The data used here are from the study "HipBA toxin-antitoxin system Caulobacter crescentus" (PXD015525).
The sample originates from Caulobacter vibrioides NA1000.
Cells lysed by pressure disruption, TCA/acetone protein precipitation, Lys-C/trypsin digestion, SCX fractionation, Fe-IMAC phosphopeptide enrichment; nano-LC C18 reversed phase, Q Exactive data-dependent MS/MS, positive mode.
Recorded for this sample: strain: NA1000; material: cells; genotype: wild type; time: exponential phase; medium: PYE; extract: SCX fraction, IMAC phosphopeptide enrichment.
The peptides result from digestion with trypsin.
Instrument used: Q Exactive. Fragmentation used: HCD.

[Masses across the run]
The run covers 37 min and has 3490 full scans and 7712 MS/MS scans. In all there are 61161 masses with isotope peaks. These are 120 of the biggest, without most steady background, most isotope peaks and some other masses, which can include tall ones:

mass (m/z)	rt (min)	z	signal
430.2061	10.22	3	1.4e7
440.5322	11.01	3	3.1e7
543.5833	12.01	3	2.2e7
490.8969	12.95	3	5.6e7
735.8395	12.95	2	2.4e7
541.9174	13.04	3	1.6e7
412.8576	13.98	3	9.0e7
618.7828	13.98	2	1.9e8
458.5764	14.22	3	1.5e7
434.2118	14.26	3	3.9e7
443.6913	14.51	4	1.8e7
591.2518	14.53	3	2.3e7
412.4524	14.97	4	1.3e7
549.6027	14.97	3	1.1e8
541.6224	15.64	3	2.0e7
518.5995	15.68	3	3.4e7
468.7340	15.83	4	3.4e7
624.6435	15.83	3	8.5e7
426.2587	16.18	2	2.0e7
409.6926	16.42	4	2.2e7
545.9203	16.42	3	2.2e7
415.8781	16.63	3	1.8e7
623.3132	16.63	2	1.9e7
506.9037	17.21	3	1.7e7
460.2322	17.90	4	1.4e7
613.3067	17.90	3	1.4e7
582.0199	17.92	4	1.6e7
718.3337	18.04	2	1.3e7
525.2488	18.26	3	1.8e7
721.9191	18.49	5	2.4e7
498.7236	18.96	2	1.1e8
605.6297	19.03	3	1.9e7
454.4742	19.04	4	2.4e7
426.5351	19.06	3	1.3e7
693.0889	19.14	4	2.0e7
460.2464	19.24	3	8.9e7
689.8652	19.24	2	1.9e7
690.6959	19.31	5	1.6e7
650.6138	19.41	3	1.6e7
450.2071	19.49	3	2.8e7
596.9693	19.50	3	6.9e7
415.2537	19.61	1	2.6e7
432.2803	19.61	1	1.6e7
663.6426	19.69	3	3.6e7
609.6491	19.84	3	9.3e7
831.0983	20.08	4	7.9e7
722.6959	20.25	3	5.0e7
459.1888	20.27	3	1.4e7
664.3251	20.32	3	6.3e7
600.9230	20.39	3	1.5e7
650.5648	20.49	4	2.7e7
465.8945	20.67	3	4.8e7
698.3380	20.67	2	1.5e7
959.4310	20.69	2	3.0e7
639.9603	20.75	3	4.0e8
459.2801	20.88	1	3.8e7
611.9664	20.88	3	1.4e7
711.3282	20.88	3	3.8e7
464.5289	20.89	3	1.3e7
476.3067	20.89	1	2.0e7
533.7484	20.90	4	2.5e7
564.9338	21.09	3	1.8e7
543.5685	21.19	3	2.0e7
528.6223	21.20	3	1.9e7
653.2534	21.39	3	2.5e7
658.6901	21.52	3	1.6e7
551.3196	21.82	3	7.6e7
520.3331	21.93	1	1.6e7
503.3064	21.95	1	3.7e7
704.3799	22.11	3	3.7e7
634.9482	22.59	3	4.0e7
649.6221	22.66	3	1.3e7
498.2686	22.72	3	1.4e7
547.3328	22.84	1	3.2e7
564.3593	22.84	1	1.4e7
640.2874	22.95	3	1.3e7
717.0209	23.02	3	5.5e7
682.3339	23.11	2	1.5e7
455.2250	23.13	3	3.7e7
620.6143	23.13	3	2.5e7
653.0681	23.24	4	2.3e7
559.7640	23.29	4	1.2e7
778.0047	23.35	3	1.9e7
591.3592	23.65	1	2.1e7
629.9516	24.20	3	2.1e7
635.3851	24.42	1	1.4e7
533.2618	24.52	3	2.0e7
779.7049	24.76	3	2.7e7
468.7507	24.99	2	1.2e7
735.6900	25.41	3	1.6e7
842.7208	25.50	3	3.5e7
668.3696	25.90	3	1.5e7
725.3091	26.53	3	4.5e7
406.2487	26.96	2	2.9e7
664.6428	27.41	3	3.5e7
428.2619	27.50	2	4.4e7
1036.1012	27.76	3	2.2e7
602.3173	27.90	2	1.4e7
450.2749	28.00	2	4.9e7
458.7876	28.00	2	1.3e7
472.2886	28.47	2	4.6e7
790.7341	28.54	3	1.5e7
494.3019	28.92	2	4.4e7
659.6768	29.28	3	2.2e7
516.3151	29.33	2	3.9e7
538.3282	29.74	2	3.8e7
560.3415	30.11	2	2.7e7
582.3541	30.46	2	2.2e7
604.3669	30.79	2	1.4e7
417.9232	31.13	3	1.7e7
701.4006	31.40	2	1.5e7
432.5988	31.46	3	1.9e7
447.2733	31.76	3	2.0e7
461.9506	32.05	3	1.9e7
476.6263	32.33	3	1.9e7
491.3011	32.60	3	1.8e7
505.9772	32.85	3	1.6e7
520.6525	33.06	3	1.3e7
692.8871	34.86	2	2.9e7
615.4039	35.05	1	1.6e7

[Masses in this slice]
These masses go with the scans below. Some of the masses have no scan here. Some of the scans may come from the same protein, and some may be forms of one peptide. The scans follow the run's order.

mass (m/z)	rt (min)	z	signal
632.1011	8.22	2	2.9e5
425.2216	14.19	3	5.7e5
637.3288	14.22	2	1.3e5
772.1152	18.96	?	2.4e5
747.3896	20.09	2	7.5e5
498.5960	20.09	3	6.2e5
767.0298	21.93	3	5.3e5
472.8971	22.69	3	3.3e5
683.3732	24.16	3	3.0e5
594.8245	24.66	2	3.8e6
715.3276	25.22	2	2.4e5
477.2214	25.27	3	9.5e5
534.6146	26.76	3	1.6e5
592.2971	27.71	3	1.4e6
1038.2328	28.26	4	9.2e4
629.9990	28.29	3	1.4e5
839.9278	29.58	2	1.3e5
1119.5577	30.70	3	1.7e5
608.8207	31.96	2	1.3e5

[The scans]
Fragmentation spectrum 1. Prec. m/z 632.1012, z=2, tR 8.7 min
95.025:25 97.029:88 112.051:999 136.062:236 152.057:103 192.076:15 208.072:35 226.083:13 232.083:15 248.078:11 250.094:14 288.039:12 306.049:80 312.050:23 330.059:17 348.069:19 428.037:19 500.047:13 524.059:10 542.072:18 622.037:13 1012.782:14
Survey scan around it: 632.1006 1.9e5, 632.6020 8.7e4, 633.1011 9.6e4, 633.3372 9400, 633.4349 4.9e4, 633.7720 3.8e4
Call: no peptide assigned

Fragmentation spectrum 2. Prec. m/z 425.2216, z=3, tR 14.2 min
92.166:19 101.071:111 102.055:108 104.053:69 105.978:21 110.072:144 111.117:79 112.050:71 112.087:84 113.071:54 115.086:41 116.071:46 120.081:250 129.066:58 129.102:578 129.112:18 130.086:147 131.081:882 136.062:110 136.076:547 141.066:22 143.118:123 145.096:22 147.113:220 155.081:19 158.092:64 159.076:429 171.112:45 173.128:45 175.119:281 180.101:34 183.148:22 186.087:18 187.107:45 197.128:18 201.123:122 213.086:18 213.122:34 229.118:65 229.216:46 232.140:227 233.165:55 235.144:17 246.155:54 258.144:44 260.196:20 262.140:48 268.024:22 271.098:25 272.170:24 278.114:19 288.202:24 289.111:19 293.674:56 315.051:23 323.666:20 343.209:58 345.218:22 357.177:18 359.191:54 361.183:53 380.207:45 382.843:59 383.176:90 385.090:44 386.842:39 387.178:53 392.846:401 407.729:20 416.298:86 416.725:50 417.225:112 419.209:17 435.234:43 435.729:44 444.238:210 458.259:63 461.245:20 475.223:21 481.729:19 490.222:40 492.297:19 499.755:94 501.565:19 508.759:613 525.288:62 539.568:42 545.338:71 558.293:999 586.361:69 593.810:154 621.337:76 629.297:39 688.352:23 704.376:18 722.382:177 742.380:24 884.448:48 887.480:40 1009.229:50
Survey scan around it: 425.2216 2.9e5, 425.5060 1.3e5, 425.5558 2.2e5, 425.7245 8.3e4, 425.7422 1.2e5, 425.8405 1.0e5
Call: SAVEQIREEGR, probability 99%
Peak annotations:
558.293  y9²⁺
131.081  a2
508.759  y8²⁺
159.076  b2
175.119  y1
232.140  y2
444.238  y7²⁺
593.810  y10²⁺
143.118  int AV-CO
201.123  int VE-CO
101.071  imm(Q)
102.055  imm(E)
499.755  y8-H2O²⁺
112.087  imm(R-NH3)
229.118  int VE
158.092  y1-NH3
361.183  y3
171.112  int AV
380.207  y6²⁺
435.729  y7-NH3²⁺
258.144  b3
435.234  y7-H2O²⁺
490.222  y4
629.297  y5-NH3
742.380  y6-NH3
141.066  b2-H2O
323.666  y5²⁺
357.177  int VEQ
129.112  imm(R)

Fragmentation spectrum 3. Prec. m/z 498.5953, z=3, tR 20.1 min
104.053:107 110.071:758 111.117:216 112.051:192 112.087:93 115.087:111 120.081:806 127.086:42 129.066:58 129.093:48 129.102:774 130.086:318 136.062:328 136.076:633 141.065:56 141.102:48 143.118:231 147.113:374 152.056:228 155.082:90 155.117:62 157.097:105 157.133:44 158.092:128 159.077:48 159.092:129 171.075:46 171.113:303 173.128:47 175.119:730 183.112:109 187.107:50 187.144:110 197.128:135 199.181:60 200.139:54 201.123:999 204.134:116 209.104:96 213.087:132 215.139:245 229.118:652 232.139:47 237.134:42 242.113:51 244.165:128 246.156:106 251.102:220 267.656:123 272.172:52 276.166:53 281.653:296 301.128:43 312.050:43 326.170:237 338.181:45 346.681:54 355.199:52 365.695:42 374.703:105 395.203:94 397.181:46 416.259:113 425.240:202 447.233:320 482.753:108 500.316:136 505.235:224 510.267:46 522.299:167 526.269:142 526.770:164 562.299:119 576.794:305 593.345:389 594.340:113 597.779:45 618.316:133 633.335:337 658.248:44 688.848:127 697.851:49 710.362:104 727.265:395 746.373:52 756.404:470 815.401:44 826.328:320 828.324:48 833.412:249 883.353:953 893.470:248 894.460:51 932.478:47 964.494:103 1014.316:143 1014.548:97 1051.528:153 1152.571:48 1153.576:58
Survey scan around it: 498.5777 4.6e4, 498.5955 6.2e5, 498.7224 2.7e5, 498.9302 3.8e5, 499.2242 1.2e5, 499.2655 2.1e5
Call: VEITSAHYAAIYR, probability 99%
Peak annotations:
201.123  a2
110.071  imm(H)
175.119  y1
229.118  b2
136.076  imm(Y)
756.404  y6
593.345  y5
633.335  y11²⁺
447.233  y7²⁺
576.794  y10²⁺
893.470  y7
425.240  b4-H2O
522.299  y4
526.770  y9²⁺+i
1051.528  y9
526.269  y9²⁺
158.092  y1-NH3
688.848  y12-H2O²⁺
482.753  y8²⁺
964.494  y8
112.087  imm(R-NH3)
1153.576  y10+i
697.851  y12²⁺
1152.571  y10
397.181  int TSAH
338.181  y2

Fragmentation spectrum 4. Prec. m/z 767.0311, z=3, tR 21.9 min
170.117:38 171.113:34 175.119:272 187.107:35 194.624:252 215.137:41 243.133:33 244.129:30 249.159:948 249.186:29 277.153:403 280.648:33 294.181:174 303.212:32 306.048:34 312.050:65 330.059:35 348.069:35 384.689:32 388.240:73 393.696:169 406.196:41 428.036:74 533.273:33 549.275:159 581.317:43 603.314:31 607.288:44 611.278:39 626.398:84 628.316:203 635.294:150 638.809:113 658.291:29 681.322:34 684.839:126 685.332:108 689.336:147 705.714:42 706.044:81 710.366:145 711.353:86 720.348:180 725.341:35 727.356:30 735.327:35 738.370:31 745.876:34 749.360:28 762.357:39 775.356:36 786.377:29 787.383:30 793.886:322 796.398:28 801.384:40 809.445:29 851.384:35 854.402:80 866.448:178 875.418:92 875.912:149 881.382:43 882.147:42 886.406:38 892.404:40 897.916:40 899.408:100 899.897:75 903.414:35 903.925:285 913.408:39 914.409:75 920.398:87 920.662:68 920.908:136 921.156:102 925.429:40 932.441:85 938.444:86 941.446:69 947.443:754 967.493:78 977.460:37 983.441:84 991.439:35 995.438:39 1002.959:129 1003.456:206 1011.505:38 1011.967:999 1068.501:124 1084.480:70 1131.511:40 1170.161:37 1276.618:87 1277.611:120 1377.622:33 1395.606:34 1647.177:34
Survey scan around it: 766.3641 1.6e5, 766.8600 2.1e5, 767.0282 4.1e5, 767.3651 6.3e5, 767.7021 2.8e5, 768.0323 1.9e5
Call: YLESGYFAVGDRSPEPNNQR, probability 99%
Peak annotations:
1011.967  y18²⁺
249.159  a2
947.443  y17²⁺
277.153  b2
793.886  y14²⁺
903.925  y16²⁺
175.119  y1
1003.456  y18-NH3²⁺
628.316  y5
720.348  y13²⁺
549.275  y9²⁺
635.294  y11²⁺
875.912  b16-H2O²⁺
1002.959  y18-H2O²⁺
684.839  y12²⁺
1068.501  y19²⁺
875.418  y15²⁺
711.353  y13-H2O²⁺
938.444  y17-H2O²⁺
854.402  y7
941.446  y8
215.137  int LE-CO
406.196  b3
611.278  y5-NH3
913.408  b8-H2O
171.113  int AV
243.133  int LE

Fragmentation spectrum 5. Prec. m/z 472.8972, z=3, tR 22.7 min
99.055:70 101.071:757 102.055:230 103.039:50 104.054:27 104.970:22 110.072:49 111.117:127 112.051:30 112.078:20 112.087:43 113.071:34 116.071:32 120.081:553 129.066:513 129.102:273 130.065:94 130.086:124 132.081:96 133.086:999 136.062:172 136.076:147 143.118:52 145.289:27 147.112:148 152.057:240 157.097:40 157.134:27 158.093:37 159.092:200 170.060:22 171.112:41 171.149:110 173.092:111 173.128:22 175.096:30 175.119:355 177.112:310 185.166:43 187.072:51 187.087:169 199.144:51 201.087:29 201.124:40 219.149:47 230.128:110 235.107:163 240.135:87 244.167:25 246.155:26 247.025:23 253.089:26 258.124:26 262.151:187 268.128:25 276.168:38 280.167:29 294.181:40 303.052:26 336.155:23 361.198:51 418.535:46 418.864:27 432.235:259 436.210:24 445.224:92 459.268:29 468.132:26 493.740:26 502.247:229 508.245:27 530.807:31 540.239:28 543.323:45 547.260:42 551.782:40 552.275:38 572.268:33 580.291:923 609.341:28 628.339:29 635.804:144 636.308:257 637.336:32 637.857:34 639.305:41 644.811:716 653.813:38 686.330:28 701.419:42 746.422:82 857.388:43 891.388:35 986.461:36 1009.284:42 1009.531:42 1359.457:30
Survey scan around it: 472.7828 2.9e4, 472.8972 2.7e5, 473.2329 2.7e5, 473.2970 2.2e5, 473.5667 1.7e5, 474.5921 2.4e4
Call: GAEGVNWRDAWR, probability 99%
Peak annotations:
580.291  y9²⁺
101.071  a2
644.811  y10²⁺
129.066  b2
175.119  y1
129.102  int GV-CO
432.235  y3
102.055  imm(E)
502.247  y7²⁺
159.092  imm(W)
635.804  y10-H2O²⁺
173.092  int AE-CO
230.128  int AW-CO
445.224  y6²⁺
361.198  y2
187.072  int EG
112.087  imm(R-NH3)
547.260  y4
157.097  int GV
551.782  y8²⁺
158.093  y1-NH3
986.461  y7-NH3
201.087  int AE
686.330  y5-NH3
258.124  int AW

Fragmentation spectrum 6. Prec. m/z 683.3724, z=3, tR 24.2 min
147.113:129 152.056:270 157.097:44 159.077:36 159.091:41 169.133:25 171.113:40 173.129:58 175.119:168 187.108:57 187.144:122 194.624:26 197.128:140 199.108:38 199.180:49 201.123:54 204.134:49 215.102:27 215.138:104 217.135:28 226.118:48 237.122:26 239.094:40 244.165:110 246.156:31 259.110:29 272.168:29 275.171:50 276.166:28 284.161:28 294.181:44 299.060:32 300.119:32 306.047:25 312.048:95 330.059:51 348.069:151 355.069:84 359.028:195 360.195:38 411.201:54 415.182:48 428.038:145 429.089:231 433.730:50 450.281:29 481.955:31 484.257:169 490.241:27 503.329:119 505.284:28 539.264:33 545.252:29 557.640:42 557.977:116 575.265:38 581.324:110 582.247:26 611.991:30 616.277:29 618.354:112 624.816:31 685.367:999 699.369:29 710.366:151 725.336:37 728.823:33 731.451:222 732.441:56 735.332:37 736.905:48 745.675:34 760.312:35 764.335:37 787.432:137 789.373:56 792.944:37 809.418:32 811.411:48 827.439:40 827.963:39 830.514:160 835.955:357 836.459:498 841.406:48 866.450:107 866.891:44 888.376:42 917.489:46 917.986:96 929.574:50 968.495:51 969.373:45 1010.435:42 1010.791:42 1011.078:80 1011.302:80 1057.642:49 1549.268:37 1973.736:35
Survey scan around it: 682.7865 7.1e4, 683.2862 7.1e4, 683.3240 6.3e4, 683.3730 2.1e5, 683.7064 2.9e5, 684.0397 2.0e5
Call: LTYPTTDQAQVVLDVTRK, probability 99%
Peak annotations:
836.459  y15²⁺+i
835.955  y15²⁺
731.451  y6
830.514  y7
197.128  b2-H2O
787.432  y14²⁺
147.113  y1
187.144  a2
503.329  y4
618.354  y5
215.138  b2
917.986  y16²⁺+i
929.574  y8
1057.642  y9
415.182  int PTTD
736.905  y13²⁺
917.489  y16²⁺
557.640  y15³⁺
827.439  y15-NH3²⁺
360.195  b3-H2O
611.991  y16³⁺

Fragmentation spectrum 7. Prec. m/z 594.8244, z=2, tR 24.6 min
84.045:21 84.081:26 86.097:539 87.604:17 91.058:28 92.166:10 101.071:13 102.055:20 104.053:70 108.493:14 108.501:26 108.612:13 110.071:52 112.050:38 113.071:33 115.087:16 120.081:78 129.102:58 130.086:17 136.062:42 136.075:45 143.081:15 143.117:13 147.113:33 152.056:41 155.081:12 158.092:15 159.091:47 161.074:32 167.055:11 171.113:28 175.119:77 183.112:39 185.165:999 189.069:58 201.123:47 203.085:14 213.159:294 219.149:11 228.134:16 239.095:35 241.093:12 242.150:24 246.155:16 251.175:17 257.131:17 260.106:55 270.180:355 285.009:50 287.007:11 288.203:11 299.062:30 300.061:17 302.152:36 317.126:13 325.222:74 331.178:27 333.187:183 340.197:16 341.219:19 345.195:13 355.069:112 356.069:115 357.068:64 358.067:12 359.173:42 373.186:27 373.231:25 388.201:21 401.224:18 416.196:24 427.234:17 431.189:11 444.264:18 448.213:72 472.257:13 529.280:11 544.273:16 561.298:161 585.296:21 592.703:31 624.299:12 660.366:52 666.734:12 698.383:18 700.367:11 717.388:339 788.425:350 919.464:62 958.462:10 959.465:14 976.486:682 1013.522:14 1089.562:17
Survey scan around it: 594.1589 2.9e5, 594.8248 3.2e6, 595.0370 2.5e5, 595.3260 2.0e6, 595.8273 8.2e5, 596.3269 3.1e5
Call: VIGMAGVLDSAR, probability 99%
Peak annotations:
185.165  a2
976.486  y10
86.097  imm(L/I)
270.180  b3
788.425  y8
717.388  y7
213.159  b2
333.187  y3
561.298  y5
175.119  y1
448.213  y4
104.053  imm(M)
919.464  y9
189.069  int GM
260.106  int GMA
660.366  y6
359.173  int MAGV
302.152  int IGM
161.074  int GM-CO
171.113  int IG
341.219  int AGVL
401.224  b4
444.264  a5
1089.562  y11
544.273  y5-NH3
228.134  int AGV
246.155  y2
158.092  y1-NH3
203.085  int MA
959.465  y10-NH3
143.117  int IG-CO
317.126  int GMAG
472.257  b5
431.189  y4-NH3
529.280  b6
700.367  y7-NH3

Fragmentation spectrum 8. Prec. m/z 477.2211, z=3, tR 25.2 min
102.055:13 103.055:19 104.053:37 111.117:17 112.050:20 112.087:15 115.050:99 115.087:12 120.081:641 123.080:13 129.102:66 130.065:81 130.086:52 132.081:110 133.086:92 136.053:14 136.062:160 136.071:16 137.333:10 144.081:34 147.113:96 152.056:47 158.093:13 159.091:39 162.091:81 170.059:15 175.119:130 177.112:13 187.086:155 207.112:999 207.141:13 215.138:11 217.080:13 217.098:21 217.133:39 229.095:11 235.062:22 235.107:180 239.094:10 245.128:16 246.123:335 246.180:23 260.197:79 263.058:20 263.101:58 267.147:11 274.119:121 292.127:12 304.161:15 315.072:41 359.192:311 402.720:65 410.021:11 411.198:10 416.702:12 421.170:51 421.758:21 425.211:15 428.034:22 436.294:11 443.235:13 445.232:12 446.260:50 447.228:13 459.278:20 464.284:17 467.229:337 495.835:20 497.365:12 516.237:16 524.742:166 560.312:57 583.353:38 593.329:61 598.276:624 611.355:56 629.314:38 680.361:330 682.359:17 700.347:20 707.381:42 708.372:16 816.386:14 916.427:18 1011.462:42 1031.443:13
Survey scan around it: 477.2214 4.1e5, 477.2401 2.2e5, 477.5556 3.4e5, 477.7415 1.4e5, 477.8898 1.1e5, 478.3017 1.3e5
Call: SFFDTDAWRER, probability 99%
Peak annotations:
207.112  a2
120.081  imm(F)
598.276  y9²⁺
467.229  y7²⁺
359.192  y5²⁺
235.107  b2
524.742  y8²⁺
175.119  y1
263.101  int FD
159.091  imm(W)
629.314  y4-NH3
217.098  b2-H2O
700.347  y5-NH3
916.427  y7-NH3
304.161  y2
112.087  imm(R-NH3)
217.080  int DT
443.235  y3-NH3
158.093  y1-NH3
102.055  imm(E)
1031.443  y8-NH3
416.702  y6²⁺

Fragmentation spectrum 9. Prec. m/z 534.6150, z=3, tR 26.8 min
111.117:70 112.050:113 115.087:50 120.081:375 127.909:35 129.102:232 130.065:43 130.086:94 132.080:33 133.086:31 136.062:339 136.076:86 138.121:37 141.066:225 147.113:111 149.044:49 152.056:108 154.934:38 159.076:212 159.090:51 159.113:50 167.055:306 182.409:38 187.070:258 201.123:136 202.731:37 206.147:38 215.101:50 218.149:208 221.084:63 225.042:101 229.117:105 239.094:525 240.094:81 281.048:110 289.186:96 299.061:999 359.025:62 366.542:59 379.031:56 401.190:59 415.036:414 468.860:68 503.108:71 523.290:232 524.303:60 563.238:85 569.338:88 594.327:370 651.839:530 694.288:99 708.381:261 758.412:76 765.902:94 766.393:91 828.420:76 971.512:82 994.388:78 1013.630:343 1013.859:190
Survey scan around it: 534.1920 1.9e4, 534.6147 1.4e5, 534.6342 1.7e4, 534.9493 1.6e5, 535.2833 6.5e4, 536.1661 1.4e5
Call: ADLDAAWTRLEAAAK, probability 99%
Peak annotations:
651.839  y12²⁺
594.327  y11²⁺
708.381  y13²⁺
187.070  b2
523.290  y9²⁺
129.102  y1-H2O
159.076  a2
218.149  y2
201.123  y2-NH3
147.113  y1
289.186  y3
765.902  y14²⁺
130.086  y1-NH3
159.090  imm(W)

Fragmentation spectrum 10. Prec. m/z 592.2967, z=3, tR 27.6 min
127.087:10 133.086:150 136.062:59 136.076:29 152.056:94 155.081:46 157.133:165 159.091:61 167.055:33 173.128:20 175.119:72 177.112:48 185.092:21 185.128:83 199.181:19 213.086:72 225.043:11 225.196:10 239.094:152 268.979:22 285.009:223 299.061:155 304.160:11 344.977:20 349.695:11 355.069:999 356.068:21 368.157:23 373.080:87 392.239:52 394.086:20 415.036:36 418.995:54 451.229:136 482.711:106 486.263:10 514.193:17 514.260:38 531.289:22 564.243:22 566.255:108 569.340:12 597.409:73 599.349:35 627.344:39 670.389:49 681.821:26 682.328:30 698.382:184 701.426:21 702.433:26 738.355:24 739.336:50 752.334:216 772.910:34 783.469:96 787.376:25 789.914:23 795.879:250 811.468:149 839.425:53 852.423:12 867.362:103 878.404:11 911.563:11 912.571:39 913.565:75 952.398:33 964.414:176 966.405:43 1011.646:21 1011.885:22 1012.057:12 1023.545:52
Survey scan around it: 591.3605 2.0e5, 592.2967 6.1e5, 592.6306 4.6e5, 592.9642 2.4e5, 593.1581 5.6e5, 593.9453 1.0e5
Call: ALLDREIPDWDFER, probability 99%
Peak annotations:
795.879  y12²⁺
752.334  y5
698.382  b6
964.414  y7
157.133  a2
811.468  b7
451.229  y3
566.255  y4
482.711  y7²⁺
867.362  y6
783.469  a7
185.128  b2
175.119  y1
159.091  imm(W)
1023.545  b9
739.336  y11²⁺
670.389  a6
514.260  int LDRE
682.328  y10²⁺+i
681.821  y10²⁺
368.157  y5-NH3²⁺
514.193  int PDWD
569.340  b5
852.423  y13²⁺
349.695  b6²⁺
304.160  y2

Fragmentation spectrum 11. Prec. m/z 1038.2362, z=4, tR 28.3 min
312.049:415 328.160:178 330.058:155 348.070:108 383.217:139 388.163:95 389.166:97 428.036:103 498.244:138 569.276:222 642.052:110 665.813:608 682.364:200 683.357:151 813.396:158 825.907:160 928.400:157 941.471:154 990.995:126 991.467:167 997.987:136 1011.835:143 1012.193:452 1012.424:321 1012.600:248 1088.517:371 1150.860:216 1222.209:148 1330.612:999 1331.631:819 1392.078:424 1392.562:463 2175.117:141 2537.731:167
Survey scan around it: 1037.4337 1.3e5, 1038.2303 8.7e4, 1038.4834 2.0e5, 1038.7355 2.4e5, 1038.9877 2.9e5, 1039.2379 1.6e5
Call: TLSWNVNDTNMDGALTDKPSGTSVSDLPYEQMIADHAR, probability 60%; anything else, probability 40%
Peak annotations:
1330.612  y11
665.813  y11²⁺
569.276  y5
682.364  y6
328.160  int NVN
813.396  y7
941.471  y8
683.357  b6-H2O
383.217  y3
498.244  y4
389.166  int SVSD
388.163  int SWN

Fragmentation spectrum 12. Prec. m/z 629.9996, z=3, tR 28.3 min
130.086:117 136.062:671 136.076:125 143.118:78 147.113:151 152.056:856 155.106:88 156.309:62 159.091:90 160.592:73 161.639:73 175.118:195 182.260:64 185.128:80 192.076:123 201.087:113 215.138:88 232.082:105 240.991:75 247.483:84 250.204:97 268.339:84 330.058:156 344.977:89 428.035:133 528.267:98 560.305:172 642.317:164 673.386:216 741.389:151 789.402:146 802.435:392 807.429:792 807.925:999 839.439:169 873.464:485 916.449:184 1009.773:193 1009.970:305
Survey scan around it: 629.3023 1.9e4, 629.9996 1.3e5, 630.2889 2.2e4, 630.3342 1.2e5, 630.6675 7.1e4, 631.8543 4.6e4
Call: not identified

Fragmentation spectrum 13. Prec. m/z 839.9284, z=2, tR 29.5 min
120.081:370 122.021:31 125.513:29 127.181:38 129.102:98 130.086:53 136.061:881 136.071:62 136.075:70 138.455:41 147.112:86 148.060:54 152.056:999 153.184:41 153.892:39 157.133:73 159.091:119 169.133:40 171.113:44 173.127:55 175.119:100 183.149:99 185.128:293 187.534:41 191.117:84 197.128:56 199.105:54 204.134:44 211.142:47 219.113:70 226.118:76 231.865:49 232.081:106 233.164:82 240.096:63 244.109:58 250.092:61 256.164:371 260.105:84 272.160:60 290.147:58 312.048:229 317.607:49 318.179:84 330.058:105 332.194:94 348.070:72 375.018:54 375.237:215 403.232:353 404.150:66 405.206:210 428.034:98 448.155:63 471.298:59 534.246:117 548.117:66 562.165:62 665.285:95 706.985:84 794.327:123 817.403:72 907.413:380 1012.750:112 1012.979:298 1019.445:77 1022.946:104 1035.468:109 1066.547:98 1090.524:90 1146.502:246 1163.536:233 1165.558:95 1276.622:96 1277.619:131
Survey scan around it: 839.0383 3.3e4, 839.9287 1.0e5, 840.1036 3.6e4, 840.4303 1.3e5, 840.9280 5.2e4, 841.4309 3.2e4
Call: LAAFLQQLEMESNGK, probability 99%
Peak annotations:
907.413  y8
256.164  b3
120.081  imm(F)
403.232  b4
185.128  b2
1146.502  y10-NH3
1163.536  y10
375.237  a4
405.206  y4
1277.619  y11+i
794.327  y7
534.246  y5
1035.468  y9
129.102  y1-H2O
1276.622  y11
665.285  y6
332.194  int AFL
147.112  y1
318.179  y3
157.133  a2
290.147  int AAF
130.086  y1-NH3
204.134  y2

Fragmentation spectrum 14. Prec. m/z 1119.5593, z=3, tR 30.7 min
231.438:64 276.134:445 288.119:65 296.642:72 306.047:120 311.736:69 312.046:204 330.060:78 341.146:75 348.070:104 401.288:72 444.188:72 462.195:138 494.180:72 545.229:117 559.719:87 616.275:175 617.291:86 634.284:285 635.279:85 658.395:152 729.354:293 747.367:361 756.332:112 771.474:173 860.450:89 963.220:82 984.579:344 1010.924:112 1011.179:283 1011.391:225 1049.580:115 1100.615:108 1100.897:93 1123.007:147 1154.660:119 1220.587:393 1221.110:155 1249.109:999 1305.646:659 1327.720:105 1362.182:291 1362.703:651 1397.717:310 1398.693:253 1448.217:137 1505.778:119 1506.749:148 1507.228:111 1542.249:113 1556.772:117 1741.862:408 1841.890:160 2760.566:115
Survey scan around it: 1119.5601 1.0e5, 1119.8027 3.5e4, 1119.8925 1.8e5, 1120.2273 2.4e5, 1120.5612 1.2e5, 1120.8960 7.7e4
Call: FGAADTAIIGGQNYHVGQGGDEVDNVLGEALLR, probability 90%
Peak annotations:
1249.109  y24²⁺
1305.646  y25²⁺
276.134  b3
1741.862  y17
1220.587  y23²⁺
747.367  b8
984.579  y9
1397.717  y27²⁺
729.354  b8-H2O
1362.182  y26²⁺
634.284  b7
616.275  b7-H2O
771.474  y7
658.395  y6
462.195  b5
1448.217  y28²⁺
1556.772  y15
545.229  b6-H2O
1327.720  y12
860.450  b9
444.188  b5-H2O
401.288  y3
288.119  int ADT

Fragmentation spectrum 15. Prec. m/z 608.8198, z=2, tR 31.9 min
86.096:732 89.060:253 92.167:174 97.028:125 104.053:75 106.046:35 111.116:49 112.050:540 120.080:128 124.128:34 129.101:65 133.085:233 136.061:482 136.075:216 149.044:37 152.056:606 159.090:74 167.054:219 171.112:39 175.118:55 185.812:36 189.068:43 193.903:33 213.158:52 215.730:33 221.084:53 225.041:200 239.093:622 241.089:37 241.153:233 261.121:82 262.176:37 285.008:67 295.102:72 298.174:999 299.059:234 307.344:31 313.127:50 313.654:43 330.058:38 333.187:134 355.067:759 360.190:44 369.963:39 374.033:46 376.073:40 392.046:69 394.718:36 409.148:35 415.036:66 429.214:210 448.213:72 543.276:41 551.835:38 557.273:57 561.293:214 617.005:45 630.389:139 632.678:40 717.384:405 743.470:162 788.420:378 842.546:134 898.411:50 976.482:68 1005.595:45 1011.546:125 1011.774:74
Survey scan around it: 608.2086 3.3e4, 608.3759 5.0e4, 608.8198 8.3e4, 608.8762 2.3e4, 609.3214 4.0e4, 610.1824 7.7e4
Compared with scan 7, this peptide measures about 27.99 Da heavier. Shared peaks include scan 7's y1, y3, y4, y5, y7, y8 and y10. Shifted by that mass: that scan's b2 to 241.153, b3 to 298.174, b4 to 429.214, b6 to 557.273.
Call: (fo)-VIGMAGVLDSAR, probability 90%
Peak annotations:
298.174  b3
86.096  imm(L/I)
717.384  y7
788.420  y8
241.153  b2
561.293  y5
429.214  b4
333.187  y3
104.053  imm(M)
448.213  y4
976.482  y10
557.273  b6
175.118  y1
213.158  a2
394.718  y8²⁺

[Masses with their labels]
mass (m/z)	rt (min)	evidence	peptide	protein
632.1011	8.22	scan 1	unknown	-
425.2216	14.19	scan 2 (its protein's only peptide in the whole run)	SAVEQIREEGR	5-aminolevulinate synthase (A0A0H3C6H4) (rests on one peptide)
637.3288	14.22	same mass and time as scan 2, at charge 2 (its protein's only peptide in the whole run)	SAVEQIREEGR	5-aminolevulinate synthase (A0A0H3C6H4) (rests on one peptide)
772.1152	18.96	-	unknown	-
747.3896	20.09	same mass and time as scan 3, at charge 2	VEITSAHYAAIYR	Alpha-1,2-mannosidase (A0A0H3C5V0)
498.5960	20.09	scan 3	VEITSAHYAAIYR	Alpha-1,2-mannosidase (A0A0H3C5V0)
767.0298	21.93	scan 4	YLESGYFAVGDRSPEPNNQR	Alpha-1,2-mannosidase (A0A0H3C5V0)
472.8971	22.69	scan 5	GAEGVNWRDAWR	Alpha-1,2-mannosidase (A0A0H3C5V0)
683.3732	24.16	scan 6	LTYPTTDQAQVVLDVTRK	Alpha-1,2-mannosidase (A0A0H3C5V0)
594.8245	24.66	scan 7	VIGMAGVLDSAR	mdh
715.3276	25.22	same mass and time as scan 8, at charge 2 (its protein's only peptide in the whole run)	SFFDTDAWRER	SWIM zinc finger family protein (A0A0H3CC00) (rests on one peptide)
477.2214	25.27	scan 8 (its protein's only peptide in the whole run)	SFFDTDAWRER	SWIM zinc finger family protein (A0A0H3CC00) (rests on one peptide)
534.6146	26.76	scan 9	ADLDAAWTRLEAAAK	pgi
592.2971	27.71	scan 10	ALLDREIPDWDFER	Alpha-1,2-mannosidase (A0A0H3C5V0)
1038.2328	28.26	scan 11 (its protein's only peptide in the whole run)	TLSWNVNDTNMDGALTDKPSGTSVSDLPYEQMIADHAR (uncertain)	Pentapeptide repeat protein (A0A0H3C8U2), if the peptide is right (rests on one peptide)
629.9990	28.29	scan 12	unknown	-
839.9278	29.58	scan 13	LAAFLQQLEMESNGK	pgi
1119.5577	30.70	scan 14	FGAADTAIIGGQNYHVGQGGDEVDNVLGEALLR	Alpha-1,2-mannosidase (A0A0H3C5V0)
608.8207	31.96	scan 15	(fo)-VIGMAGVLDSAR	mdh

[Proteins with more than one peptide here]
- Scans 3, 4, 5, 6, 10 and 14: 6 peptides of Alpha-1,2-mannosidase (CCNA_00610, A0A0H3C5V0). These scans cover residues 148-178, 282-295, 391-435 and 449-468 of its 867 residues.
- Scans 9 and 13: 2 peptides of Glucose-6-phosphate isomerase (pgi, B8GY92). These scans cover residues 2-16 and 339-353 of its 539 residues.